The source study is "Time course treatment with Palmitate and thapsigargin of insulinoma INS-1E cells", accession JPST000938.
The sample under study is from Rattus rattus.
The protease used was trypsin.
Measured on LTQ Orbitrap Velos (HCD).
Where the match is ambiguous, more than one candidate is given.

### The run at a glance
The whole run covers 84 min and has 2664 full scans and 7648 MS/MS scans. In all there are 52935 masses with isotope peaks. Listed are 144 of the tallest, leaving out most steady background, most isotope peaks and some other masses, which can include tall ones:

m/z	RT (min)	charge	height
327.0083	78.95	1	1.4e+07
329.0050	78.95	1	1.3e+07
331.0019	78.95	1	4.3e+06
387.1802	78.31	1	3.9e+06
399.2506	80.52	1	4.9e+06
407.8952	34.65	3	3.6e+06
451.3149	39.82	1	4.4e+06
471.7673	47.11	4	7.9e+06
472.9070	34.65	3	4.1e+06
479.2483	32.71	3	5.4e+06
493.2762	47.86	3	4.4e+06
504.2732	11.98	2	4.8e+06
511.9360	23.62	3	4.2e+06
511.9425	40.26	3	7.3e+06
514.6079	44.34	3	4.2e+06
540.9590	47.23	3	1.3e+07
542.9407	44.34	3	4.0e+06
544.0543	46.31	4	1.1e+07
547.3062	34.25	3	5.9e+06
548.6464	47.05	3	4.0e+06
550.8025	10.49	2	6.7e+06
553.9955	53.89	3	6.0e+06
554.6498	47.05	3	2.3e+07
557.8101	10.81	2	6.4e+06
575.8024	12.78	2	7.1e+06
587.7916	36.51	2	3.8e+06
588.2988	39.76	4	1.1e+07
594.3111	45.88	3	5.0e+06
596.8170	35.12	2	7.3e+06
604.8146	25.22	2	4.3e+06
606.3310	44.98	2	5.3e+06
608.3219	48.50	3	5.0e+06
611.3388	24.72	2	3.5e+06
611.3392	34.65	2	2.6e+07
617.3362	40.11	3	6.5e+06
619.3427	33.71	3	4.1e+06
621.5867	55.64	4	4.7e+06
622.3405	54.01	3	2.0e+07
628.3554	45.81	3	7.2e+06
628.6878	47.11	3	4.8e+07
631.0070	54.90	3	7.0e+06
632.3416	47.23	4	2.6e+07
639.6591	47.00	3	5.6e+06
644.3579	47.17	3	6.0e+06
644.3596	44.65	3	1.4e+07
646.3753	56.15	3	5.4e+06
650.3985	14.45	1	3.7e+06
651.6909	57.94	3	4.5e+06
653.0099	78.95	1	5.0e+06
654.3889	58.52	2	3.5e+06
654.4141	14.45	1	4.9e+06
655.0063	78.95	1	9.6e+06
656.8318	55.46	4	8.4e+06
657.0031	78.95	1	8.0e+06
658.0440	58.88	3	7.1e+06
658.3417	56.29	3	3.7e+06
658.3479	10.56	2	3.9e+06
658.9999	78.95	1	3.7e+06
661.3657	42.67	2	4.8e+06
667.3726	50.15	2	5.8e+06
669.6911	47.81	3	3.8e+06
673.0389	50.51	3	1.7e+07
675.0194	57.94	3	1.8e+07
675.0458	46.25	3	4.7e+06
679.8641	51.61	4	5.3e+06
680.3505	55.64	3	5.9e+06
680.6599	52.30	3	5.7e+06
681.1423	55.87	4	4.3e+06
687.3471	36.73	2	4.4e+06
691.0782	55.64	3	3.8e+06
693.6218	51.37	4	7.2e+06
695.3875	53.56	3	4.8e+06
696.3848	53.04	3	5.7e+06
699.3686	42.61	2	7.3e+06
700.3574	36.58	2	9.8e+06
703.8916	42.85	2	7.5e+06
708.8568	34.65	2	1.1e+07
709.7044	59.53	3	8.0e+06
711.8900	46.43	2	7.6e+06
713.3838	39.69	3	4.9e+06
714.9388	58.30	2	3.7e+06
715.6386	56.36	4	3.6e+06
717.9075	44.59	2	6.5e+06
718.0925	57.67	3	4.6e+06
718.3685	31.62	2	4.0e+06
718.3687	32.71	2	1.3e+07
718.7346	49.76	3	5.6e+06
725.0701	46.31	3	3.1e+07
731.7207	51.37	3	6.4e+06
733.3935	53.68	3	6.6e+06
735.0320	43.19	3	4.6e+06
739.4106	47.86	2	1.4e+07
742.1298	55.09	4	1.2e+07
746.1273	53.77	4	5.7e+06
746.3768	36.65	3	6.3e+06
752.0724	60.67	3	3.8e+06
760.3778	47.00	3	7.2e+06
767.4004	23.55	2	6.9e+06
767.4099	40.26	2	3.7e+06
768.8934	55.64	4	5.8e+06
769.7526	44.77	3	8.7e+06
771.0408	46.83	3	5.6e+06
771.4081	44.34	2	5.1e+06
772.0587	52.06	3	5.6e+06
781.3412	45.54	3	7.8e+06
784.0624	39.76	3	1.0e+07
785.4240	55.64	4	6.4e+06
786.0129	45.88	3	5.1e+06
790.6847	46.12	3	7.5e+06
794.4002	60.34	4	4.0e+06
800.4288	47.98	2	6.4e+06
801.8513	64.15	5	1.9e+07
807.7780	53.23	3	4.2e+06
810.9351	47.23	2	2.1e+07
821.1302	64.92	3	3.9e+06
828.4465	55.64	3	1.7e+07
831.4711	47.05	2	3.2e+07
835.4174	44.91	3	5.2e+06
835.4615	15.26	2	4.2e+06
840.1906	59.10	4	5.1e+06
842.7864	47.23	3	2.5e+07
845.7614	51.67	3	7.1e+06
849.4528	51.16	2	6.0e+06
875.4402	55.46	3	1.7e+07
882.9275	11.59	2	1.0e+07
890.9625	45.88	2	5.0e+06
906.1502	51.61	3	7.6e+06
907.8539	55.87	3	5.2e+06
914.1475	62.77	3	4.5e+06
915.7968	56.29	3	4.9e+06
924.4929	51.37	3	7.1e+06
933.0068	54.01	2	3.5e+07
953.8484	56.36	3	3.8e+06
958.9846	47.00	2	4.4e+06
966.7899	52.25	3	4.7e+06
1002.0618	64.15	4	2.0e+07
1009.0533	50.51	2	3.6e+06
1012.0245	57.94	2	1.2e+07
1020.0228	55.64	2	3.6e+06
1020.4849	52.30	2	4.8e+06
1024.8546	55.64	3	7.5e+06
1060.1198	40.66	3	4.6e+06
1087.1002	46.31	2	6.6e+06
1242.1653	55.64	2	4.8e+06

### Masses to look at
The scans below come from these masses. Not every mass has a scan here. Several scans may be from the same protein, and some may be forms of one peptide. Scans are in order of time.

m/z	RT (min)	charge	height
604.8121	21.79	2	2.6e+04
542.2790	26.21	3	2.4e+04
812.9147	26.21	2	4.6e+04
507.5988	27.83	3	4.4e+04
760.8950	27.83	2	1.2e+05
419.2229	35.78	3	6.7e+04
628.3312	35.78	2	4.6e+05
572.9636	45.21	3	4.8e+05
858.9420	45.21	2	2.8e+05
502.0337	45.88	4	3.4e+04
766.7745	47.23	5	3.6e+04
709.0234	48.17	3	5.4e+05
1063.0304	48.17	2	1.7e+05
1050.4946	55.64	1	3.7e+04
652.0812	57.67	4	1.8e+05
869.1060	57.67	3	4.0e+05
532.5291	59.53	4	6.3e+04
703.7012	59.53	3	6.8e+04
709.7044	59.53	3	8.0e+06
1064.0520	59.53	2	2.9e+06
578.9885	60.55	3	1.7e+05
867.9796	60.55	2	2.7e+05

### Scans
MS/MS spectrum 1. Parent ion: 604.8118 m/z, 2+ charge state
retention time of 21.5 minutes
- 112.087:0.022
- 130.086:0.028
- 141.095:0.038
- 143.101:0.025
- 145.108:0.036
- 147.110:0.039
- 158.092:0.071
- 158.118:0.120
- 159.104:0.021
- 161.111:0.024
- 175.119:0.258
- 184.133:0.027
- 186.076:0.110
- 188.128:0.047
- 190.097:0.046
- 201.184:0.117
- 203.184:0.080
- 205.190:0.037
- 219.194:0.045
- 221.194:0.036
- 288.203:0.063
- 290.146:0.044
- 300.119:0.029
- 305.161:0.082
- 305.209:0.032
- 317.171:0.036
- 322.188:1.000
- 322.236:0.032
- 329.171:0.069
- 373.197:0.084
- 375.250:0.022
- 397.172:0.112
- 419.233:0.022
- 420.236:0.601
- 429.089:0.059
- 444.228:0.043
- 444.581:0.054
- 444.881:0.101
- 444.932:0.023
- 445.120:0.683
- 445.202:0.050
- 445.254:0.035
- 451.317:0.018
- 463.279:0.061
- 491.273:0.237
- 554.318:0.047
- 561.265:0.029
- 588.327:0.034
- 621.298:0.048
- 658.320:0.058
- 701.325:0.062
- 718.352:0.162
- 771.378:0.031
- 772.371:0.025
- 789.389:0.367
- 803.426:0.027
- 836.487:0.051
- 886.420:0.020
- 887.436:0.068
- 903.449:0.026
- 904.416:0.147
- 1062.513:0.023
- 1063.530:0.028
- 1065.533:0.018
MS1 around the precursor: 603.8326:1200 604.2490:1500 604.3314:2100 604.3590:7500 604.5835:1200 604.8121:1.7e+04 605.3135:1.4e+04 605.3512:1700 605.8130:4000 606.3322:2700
Proposed peptide: [+304.2054]-DAPPSDFR [secure]
Matched peaks:
* 112.087 = imm. R-NH3
* 158.092 = y1-NH3
* 175.119 = y1
* 300.119 = int PSD
* 305.161 = y2-NH3
* 305.209 = tag ion
* 322.188 = y2
* 397.172 = int PPSD
* 420.236 = b1
* 463.279 = a2
* 491.273 = b2
* 588.327 = b3
* 621.298 = y5
* 701.325 = y6-NH3
* 718.352 = y6
* 771.378 = y7-H2O
* 772.371 = y7-NH3
* 789.389 = y7
* 887.436 = b6

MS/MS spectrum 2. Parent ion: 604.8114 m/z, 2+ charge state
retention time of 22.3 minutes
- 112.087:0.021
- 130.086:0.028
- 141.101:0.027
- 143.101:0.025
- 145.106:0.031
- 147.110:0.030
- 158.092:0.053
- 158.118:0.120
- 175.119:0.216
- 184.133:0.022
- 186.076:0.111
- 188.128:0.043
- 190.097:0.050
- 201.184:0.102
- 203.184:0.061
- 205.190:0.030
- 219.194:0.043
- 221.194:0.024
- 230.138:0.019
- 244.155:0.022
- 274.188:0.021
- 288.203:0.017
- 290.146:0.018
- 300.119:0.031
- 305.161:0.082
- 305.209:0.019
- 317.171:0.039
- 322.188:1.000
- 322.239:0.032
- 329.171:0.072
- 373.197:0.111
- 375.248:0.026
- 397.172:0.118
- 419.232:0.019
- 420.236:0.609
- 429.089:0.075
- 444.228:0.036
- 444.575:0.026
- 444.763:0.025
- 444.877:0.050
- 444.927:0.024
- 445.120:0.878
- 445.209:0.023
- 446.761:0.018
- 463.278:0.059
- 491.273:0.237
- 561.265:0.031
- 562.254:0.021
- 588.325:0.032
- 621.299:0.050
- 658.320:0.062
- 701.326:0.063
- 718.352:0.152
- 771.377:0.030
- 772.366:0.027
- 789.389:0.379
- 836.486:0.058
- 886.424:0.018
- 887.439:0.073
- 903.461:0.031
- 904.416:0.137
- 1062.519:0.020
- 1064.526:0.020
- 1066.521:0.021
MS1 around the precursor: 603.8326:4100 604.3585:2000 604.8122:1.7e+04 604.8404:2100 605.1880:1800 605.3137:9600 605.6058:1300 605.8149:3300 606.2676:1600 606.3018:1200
Same precursor as scan 1. Recurring here: scan 1's b2, b3, b6, y1, y2, y5, y6 and y7.
Proposed peptide: [+304.2054]-DAPPSDFR [secure]
Matched peaks:
* 112.087 = imm. R-NH3
* 158.092 = y1-NH3
* 175.119 = y1
* 300.119 = int PSD
* 305.161 = y2-NH3
* 305.209 = tag ion
* 322.188 = y2
* 397.172 = int PPSD
* 420.236 = b1
* 463.278 = a2
* 491.273 = b2
* 588.325 = b3
* 621.299 = y5
* 701.326 = y6-NH3
* 718.352 = y6
* 771.377 = y7-H2O
* 772.366 = y7-NH3
* 789.389 = y7
* 887.439 = b6

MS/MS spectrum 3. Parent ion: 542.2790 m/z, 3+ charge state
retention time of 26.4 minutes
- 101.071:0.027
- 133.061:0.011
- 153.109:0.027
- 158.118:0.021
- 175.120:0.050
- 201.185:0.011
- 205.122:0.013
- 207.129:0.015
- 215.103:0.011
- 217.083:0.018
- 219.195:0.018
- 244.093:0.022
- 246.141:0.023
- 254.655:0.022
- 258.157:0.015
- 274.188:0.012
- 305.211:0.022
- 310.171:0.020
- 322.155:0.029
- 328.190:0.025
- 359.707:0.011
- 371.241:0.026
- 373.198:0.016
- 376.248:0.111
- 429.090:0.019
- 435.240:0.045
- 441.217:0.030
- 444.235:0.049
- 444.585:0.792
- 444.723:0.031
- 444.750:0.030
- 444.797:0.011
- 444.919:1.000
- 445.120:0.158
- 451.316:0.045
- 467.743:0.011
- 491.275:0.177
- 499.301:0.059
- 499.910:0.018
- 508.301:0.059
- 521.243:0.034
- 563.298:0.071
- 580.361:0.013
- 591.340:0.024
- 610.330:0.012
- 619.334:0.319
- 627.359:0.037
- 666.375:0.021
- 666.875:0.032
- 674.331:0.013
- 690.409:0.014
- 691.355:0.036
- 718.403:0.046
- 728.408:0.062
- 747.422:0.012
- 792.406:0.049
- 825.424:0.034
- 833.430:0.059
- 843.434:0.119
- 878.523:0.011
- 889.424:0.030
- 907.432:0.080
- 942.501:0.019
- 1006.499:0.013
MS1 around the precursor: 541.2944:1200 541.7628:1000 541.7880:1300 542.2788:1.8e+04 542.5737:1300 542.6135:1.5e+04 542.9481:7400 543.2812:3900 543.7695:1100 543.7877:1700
Proposed peptide: [+304.2054]-ADQVDTQQLM[+15.9949]R [secure]
Matched peaks:
* 101.071 = imm. Q
* 175.120 = y1
* 258.157 = y2-CH4SO
* 305.211 = tag ion
* 322.155 = y2
* 371.241 = y3-CH4SO
* 376.248 = b1
* 435.240 = y3
* 491.275 = b2
* 499.301 = y4-CH4SO
* 563.298 = y4
* 591.340 = a3
* 619.334 = b3
* 627.359 = y5-CH4SO
* 674.331 = y5-NH3
* 690.409 = a4
* 691.355 = y5
* 718.403 = b4
* 728.408 = y6-CH4SO
* 792.406 = y6
* 833.430 = b5
* 843.434 = y7-CH4SO
* 889.424 = y7-H2O
* 907.432 = y7
* 942.501 = y8-CH4SO
* 1006.499 = y8

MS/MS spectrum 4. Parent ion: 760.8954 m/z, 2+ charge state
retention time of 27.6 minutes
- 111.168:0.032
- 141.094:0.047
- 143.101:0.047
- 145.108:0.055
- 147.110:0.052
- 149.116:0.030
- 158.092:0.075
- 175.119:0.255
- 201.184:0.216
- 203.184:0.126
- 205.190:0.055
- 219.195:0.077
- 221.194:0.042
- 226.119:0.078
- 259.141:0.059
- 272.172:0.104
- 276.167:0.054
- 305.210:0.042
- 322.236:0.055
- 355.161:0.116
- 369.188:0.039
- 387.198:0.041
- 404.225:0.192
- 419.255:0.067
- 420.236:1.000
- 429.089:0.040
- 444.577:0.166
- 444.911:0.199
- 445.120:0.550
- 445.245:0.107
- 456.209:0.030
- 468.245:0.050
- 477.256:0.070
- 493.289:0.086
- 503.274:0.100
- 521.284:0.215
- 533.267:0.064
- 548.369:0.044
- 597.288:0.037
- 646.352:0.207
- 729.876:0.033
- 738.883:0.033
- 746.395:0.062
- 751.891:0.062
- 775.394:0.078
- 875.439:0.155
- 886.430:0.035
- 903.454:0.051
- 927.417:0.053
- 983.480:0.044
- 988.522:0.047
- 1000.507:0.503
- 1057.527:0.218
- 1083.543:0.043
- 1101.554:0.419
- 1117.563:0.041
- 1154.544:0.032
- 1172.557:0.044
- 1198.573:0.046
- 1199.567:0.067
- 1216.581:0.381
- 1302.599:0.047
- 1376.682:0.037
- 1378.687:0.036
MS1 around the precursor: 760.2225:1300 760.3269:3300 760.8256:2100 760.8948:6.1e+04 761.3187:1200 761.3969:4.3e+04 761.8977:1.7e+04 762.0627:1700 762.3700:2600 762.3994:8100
Proposed peptide: [+304.2054]-DTPQELEQTR [secure]
Matched peaks:
* 158.092 = y1-NH3
* 175.119 = y1
* 226.119 = int PQ
* 259.141 = y2-NH3
* 276.167 = y2
* 305.210 = tag ion
* 355.161 = int PQE
* 387.198 = y3-NH3
* 404.225 = y3
* 420.236 = b1
* 456.209 = int TPQE
* 468.245 = int PQEL
* 493.289 = a2
* 503.274 = b2-H2O
* 521.284 = b2
* 533.267 = y4
* 597.288 = int PQELE
* 646.352 = y5
* 746.395 = b4
* 751.891 = prec-H2O^2
* 775.394 = y6
* 875.439 = b5
* 886.430 = y7-NH3
* 903.454 = y7
* 983.480 = y8-NH3
* 988.522 = b6
* 1000.507 = y8
* 1083.543 = y9-H2O
* 1101.554 = y9
* 1117.563 = b7

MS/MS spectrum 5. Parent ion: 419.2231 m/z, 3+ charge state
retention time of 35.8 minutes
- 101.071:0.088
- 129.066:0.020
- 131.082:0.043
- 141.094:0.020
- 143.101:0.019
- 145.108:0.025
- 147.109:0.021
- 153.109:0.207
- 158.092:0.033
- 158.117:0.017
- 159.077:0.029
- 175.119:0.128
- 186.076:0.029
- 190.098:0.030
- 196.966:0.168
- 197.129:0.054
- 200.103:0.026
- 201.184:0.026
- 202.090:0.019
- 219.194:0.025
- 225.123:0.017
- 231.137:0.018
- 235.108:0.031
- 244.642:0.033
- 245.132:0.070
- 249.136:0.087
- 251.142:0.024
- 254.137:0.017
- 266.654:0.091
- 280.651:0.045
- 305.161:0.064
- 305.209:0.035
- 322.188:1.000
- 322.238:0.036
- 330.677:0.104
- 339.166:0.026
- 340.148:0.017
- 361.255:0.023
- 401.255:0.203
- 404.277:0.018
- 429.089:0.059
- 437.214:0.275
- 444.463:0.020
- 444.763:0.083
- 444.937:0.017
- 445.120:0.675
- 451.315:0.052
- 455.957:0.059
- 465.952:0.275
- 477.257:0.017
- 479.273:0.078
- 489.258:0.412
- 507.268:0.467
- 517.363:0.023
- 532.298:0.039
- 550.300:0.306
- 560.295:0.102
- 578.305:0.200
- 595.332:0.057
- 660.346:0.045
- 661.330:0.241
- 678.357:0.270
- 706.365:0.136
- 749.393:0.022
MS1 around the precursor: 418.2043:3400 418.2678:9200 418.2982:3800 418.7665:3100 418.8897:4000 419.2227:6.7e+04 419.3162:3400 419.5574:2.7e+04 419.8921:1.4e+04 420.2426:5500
Proposed peptide: [+304.2054]-DSAQLDFR [secure]
Matched peaks:
* 101.071 = imm. Q
* 131.082 = int SA-CO
* 158.092 = y1-NH3
* 159.077 = int SA
* 175.119 = y1
* 200.103 = int AQ
* 305.161 = y2-NH3
* 305.209 = tag ion
* 322.188 = y2
* 330.677 = y5-H2O^2
* 437.214 = y3
* 479.273 = a2
* 489.258 = b2-H2O
* 507.268 = b2
* 550.300 = y4
* 560.295 = b3-H2O
* 578.305 = b3
* 660.346 = y5-H2O
* 661.330 = y5-NH3
* 678.357 = y5
* 706.365 = b4
* 749.393 = y6

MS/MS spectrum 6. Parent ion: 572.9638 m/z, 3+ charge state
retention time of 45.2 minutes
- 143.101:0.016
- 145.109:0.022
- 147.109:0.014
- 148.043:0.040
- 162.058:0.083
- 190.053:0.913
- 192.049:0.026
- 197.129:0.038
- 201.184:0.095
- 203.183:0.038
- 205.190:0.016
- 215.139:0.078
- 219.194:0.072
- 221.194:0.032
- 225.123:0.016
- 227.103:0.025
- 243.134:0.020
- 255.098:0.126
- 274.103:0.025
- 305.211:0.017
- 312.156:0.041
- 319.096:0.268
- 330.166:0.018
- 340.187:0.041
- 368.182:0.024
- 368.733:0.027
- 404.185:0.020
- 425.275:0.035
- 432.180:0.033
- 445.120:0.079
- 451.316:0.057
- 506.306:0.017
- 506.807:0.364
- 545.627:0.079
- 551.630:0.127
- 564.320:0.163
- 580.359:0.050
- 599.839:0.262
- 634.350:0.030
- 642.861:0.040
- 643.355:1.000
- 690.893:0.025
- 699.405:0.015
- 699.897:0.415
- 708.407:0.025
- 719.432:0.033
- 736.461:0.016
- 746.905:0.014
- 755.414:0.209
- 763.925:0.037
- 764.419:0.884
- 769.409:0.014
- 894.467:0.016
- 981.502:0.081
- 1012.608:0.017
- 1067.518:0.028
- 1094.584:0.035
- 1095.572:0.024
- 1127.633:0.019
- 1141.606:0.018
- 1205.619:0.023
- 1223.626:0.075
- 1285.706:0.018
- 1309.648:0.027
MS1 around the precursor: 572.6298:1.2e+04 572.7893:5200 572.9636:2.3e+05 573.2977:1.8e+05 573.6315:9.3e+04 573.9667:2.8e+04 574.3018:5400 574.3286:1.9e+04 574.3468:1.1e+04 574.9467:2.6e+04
Proposed peptide: [+42.0106]-M[+15.9949]ELSADYLREK[+304.2054] [secure]
Matched peaks:
* 162.058 = a1
* 190.053 = b1
* 215.139 = int EL-CO
* 225.123 = int EL-H2O
* 243.134 = int EL
* 255.098 = b2-CH4SO
* 274.103 = int SAD
* 305.211 = tag ion
* 312.156 = int ELS-H2O
* 319.096 = b2
* 330.166 = int ELS
* 368.182 = b3-CH4SO
* 368.733 = y3^2
* 404.185 = a3
* 425.275 = y4^2
* 432.180 = b3
* 451.316 = y1
* 506.807 = y5^2
* 551.630 = prec-CH4SO^3
* 564.320 = y6^2
* 580.359 = y2
* 599.839 = y7^2
* 634.350 = y8-H2O^2
* 643.355 = y8^2
* 690.893 = y9-H2O^2
* 699.897 = y9^2
* 719.432 = y3-NH3
* 736.461 = y3
* 755.414 = y10-H2O^2
* 764.419 = y10^2
* 1012.608 = y5
* 1127.633 = y6
* 1285.706 = y8

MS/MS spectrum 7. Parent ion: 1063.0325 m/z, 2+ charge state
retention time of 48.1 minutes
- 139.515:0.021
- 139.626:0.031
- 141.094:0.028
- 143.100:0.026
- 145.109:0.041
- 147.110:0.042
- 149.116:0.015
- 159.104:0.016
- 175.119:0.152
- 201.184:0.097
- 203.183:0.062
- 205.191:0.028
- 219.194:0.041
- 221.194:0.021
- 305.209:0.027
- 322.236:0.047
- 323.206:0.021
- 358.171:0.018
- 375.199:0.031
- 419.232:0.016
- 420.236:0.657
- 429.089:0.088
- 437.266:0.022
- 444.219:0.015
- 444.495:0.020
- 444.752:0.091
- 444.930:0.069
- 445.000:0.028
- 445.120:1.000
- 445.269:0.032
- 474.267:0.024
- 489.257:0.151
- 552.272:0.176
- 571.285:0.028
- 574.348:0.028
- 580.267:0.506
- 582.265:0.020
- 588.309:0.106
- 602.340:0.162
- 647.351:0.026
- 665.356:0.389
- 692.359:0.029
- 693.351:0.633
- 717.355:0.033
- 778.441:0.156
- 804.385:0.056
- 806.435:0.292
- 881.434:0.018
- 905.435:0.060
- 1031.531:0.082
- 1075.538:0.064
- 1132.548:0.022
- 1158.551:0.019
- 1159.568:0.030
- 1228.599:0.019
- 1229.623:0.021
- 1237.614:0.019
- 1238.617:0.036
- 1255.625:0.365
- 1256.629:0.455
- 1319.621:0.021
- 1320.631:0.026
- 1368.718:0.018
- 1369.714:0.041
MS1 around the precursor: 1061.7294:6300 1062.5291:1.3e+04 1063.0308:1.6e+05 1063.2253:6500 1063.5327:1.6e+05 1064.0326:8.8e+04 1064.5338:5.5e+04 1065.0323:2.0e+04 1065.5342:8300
Proposed peptide: [+304.2054]-DC[+57.0215]LIPM[+15.9949]GITSENVAER [secure]
Matched peaks:
* 175.119 = y1
* 305.209 = tag ion
* 358.171 = y3-NH3
* 375.199 = y3
* 420.236 = b1
* 444.219 = y8-H2O^2
* 474.267 = y4
* 552.272 = a2
* 571.285 = y5-NH3
* 580.267 = b2
* 588.309 = y5
* 665.356 = a3
* 693.351 = b3
* 717.355 = y6
* 778.441 = a4
* 804.385 = y7
* 806.435 = b4
* 905.435 = y8
* 1075.538 = y10
* 1255.625 = y12-CH4SO
* 1256.629 = y12-CH4SO isotope
* 1319.621 = y12
* 1320.631 = y12 isotope
* 1368.718 = y13-CH4SO

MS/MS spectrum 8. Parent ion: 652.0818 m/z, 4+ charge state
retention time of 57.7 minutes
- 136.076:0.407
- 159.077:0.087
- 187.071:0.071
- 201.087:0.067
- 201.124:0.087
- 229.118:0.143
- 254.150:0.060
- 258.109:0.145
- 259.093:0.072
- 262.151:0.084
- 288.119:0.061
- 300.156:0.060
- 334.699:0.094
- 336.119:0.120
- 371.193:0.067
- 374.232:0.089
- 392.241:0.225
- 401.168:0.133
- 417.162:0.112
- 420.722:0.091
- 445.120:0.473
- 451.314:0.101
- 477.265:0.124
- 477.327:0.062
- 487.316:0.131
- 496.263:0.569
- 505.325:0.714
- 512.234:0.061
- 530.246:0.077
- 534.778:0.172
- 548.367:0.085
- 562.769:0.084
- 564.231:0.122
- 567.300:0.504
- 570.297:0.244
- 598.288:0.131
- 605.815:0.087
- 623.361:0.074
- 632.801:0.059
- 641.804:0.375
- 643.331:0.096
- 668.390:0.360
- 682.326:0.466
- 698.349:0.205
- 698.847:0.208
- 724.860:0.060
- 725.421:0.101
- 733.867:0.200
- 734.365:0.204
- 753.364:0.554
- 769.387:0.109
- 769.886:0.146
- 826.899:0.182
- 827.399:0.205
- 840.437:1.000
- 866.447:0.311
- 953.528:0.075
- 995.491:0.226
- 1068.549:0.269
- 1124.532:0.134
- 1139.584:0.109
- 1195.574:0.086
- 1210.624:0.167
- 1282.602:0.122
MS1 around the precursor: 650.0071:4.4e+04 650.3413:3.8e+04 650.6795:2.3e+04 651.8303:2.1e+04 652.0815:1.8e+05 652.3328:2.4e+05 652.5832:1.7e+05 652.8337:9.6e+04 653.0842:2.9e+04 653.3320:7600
Proposed peptide: [+304.2054]-SLYGDLDAALSAEELADAPHSR [secure]
Matched peaks:
* 136.076 = imm. Y
* 159.077 = int SA
* 187.071 = int DA
* 201.087 = int AE
* 201.124 = int LS
* 229.118 = int DL
* 258.109 = int DAA
* 259.093 = int EE
* 262.151 = y2
* 288.119 = int SAE
* 300.156 = int LDA
* 336.119 = int YGD
* 371.193 = int LDAA
* 392.241 = b1
* 401.168 = int GDLD
* 417.162 = int SAEE
* 477.327 = a2
* 487.316 = b2-H2O
* 496.263 = y4
* 505.325 = b2
* 562.769 = y10^2
* 567.300 = y5
* 598.288 = y11^2
* 632.801 = y12-H2O^2
* 641.804 = y12^2
* 668.390 = b3
* 682.326 = y6
* 698.349 = y13^2
* 698.847 = y13^2 isotope
* 724.860 = y14-H2O^2
* 725.421 = b4
* 733.867 = y14^2
* 734.365 = y14^2 isotope
* 753.364 = y7
* 769.387 = y15^2
* 769.886 = y15^2 isotope
* 826.899 = y16^2
* 827.399 = y16^2 isotope
* 840.437 = b5
* 866.447 = y8
* 953.528 = b6
* 995.491 = y9
* 1068.549 = b7
* 1124.532 = y10
* 1139.584 = b8
* 1195.574 = y11
* 1210.624 = b9
* 1282.602 = y12

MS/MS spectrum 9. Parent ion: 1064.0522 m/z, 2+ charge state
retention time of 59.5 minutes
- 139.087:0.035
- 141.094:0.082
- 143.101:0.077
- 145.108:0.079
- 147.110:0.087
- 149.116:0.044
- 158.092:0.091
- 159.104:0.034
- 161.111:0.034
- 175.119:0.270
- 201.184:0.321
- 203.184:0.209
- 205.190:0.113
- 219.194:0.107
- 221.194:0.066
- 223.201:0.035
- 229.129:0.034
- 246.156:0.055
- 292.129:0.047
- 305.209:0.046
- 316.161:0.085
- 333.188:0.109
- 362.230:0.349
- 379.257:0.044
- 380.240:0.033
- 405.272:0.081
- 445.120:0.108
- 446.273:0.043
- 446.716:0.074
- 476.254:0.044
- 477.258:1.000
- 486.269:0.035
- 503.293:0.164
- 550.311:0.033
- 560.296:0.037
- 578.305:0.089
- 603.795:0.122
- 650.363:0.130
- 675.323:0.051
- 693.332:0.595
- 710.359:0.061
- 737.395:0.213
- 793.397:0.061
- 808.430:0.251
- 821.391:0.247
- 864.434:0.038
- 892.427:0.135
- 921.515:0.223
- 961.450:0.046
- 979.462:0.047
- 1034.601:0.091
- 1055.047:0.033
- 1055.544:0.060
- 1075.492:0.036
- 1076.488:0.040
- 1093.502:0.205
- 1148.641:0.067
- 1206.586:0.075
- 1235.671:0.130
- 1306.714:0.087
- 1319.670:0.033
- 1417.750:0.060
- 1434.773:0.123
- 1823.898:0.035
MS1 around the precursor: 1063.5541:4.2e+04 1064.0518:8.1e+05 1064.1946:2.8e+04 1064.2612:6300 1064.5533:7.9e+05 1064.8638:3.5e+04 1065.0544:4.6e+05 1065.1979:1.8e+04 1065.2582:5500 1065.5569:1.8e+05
Proposed peptide: [+304.2054]-GDTDQASNILASFGLSAR [secure]
Matched peaks:
* 158.092 = y1-NH3
* 175.119 = y1
* 229.129 = y2-NH3
* 246.156 = y2
* 292.129 = int SFG
* 305.209 = tag ion
* 316.161 = y3-NH3
* 333.188 = y3
* 362.230 = b1
* 446.273 = y4
* 477.258 = b2
* 486.269 = y5-NH3
* 503.293 = y5
* 550.311 = a3
* 560.296 = b3-H2O
* 578.305 = b3
* 650.363 = y6
* 675.323 = b4-H2O
* 693.332 = b4
* 737.395 = y7
* 793.397 = a5
* 808.430 = y8
* 821.391 = b5
* 864.434 = a6
* 892.427 = b6
* 921.515 = y9
* 961.450 = b7-H2O
* 979.462 = b7
* 1034.601 = y10
* 1055.047 = prec-H2O^2
* 1055.544 = prec-NH3^2
* 1075.492 = b8-H2O
* 1076.488 = b8-NH3
* 1093.502 = b8
* 1148.641 = y11
* 1206.586 = b9
* 1235.671 = y12
* 1306.714 = y13
* 1319.670 = b10
* 1417.750 = y14-NH3
* 1434.773 = y14

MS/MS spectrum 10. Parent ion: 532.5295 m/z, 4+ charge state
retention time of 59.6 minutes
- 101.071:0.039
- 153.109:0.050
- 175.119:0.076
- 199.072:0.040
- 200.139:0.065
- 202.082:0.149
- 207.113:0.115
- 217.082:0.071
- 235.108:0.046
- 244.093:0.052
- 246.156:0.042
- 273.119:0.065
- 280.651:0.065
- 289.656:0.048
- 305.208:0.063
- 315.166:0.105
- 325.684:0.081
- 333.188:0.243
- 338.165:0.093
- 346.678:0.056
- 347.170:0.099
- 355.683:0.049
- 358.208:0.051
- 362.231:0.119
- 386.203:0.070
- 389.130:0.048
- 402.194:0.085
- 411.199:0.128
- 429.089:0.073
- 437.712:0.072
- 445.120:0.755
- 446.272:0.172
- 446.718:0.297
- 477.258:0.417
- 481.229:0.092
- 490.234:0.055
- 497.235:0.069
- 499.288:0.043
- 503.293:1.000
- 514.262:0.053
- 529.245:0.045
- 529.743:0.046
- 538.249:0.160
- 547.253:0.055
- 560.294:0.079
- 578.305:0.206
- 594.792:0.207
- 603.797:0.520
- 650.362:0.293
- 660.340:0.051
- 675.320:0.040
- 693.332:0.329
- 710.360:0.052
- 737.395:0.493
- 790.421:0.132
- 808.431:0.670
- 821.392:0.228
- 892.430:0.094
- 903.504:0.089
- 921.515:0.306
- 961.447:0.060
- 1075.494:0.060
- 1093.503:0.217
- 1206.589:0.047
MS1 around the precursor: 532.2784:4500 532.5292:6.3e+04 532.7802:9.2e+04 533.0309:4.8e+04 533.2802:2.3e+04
The same neutral mass as scan 9, in a different charge state and at about the same time. The peaks in common include that scan's y2, y3, y4, y5, y6, y7, y8 and y9.
Proposed peptide: [+304.2054]-GDTDQASNILASFGLSAR [secure]
Matched peaks:
* 101.071 = imm. Q
* 175.119 = y1
* 199.072 = int DT-H2O
* 202.082 = int SN
* 207.113 = int SF-CO
* 217.082 = int DT
* 235.108 = int SF
* 244.093 = int DQ
* 246.156 = y2
* 273.119 = int ASN
* 305.208 = tag ion
* 315.166 = int SNI
* 325.684 = y6^2
* 333.188 = y3
* 362.231 = b1
* 386.203 = int ASNI
* 446.272 = y4
* 477.258 = b2
* 503.293 = y5
* 560.294 = b3-H2O
* 578.305 = b3
* 650.362 = y6
* 675.320 = b4-H2O
* 693.332 = b4
* 737.395 = y7
* 790.421 = y8-H2O
* 808.431 = y8
* 821.392 = b5
* 892.430 = b6
* 903.504 = y9-H2O
* 921.515 = y9
* 961.447 = b7-H2O
* 1075.494 = b8-H2O
* 1093.503 = b8
* 1206.589 = b9

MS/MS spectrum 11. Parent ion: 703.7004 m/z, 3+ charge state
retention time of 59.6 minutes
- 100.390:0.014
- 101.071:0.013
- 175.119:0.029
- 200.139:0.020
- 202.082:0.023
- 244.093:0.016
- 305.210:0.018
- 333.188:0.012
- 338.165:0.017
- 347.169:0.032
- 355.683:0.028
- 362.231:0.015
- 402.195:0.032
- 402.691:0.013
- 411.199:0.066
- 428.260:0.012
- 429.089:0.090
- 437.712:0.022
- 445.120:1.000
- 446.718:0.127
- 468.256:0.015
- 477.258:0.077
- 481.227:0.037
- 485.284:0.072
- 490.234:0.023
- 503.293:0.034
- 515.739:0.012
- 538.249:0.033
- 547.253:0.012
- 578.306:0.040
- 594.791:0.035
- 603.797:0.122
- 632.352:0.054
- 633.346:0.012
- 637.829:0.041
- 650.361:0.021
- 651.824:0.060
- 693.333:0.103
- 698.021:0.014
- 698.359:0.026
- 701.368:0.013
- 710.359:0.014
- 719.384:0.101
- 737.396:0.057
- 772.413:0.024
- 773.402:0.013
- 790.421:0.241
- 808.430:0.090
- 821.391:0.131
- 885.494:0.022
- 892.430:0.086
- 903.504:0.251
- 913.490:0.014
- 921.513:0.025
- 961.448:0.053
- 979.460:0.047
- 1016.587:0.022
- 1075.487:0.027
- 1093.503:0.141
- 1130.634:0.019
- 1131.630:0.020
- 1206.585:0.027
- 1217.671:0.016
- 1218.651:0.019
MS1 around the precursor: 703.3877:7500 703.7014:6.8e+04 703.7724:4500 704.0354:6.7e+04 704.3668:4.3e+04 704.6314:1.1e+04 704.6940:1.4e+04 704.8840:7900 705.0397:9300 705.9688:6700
Proposed peptide: no reliable match

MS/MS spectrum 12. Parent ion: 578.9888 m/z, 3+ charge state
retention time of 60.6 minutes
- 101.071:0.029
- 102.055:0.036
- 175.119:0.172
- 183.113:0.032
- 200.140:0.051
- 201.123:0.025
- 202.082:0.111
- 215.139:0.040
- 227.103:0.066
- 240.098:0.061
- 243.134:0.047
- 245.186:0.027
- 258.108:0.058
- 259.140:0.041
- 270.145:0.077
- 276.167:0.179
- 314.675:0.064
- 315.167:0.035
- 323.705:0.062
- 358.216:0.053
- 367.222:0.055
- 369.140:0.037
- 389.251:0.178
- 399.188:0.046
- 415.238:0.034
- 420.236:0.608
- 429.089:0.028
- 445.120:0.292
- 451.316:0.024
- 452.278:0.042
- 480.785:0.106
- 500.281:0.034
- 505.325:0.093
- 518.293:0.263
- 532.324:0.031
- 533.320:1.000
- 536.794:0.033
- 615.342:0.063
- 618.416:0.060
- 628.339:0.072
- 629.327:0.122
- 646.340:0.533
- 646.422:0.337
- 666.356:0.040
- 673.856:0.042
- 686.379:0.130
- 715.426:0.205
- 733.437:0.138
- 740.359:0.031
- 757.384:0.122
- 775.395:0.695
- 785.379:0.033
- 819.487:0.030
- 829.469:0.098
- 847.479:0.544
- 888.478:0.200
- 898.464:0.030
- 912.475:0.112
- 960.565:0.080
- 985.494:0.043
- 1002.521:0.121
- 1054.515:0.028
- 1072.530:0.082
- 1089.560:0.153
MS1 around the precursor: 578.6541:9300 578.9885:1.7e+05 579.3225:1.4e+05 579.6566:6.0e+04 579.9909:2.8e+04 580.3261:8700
Proposed peptide: [+304.2054]-DLLSNLEQEITR [secure]
Matched peaks:
* 101.071 = imm. Q
* 102.055 = imm. E
* 175.119 = y1
* 183.113 = int LS-H2O
* 201.123 = int LS
* 202.082 = int SN
* 215.139 = int IT
* 240.098 = int EQ-H2O
* 243.134 = int LE
* 258.108 = int EQ
* 259.140 = y2-NH3
* 276.167 = y2
* 314.675 = y5-H2O^2
* 315.167 = y5-NH3^2
* 389.251 = y3
* 420.236 = b1
* 500.281 = y4-H2O
* 505.325 = a2
* 518.293 = y4
* 533.320 = b2
* 618.416 = a3
* 628.339 = y5-H2O
* 629.327 = y5-NH3
* 715.426 = b4-H2O
* 733.437 = b4
* 757.384 = y6-H2O
* 775.395 = y6
* 819.487 = a5
* 829.469 = b5-H2O
* 847.479 = b5
* 888.478 = y7
* 960.565 = b6
* 985.494 = y8-NH3
* 1002.521 = y8
* 1072.530 = y9-NH3
* 1089.560 = y9

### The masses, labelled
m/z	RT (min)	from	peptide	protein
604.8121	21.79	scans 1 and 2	[+304.2054]-DAPPSDFR	Rbm6
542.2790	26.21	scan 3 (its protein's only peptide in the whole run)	[+304.2054]-ADQVDTQQLM[+15.9949]R	Ehd4 (rests on one peptide)
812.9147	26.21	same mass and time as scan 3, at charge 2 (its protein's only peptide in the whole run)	[+304.2054]-ADQVDTQQLM[+15.9949]R	Ehd4 (rests on one peptide)
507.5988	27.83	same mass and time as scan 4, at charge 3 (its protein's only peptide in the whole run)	[+304.2054]-DTPQELEQTR	Cul2 (rests on one peptide)
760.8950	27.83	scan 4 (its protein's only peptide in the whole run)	[+304.2054]-DTPQELEQTR	Cul2 (rests on one peptide)
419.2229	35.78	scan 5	[+304.2054]-DSAQLDFR	Rbm6
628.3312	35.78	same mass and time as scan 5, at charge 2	[+304.2054]-DSAQLDFR	Rbm6
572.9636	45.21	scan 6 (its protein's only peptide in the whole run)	[+42.0106]-M[+15.9949]ELSADYLREK[+304.2054]	Bola2 (rests on one peptide)
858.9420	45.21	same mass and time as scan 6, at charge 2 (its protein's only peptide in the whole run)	[+42.0106]-M[+15.9949]ELSADYLREK[+304.2054]	Bola2 (rests on one peptide)
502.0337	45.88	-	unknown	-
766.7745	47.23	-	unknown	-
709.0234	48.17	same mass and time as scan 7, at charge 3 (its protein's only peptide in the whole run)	[+304.2054]-DC[+57.0215]LIPM[+15.9949]GITSENVAER	Acaa1a (or a close relative) (rests on one peptide)
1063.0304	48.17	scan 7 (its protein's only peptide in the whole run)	[+304.2054]-DC[+57.0215]LIPM[+15.9949]GITSENVAER	Acaa1a (or a close relative) (rests on one peptide)
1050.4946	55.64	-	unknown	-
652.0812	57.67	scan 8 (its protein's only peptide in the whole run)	[+304.2054]-SLYGDLDAALSAEELADAPHSR	Mtcl2 (rests on one peptide)
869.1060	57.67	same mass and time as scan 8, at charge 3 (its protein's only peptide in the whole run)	[+304.2054]-SLYGDLDAALSAEELADAPHSR	Mtcl2 (rests on one peptide)
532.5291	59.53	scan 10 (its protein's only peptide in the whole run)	[+304.2054]-GDTDQASNILASFGLSAR	Matr3 (rests on one peptide)
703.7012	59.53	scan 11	unknown	-
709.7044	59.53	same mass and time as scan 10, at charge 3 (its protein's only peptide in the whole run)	[+304.2054]-GDTDQASNILASFGLSAR	Matr3 (rests on one peptide)
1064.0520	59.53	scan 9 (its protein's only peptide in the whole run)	[+304.2054]-GDTDQASNILASFGLSAR	Matr3 (rests on one peptide)
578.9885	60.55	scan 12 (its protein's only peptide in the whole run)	[+304.2054]-DLLSNLEQEITR	Gle1 (rests on one peptide)
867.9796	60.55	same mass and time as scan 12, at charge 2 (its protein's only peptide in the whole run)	[+304.2054]-DLLSNLEQEITR	Gle1 (rests on one peptide)

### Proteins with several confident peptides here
- Scans 1, 2 and 5: 2 peptides of RNA binding motif protein 6 (Rbm6, A0A8I6A326, Rattus norvegicus). These scans cover residues 110-117 and 170-177 of its 1120 residues.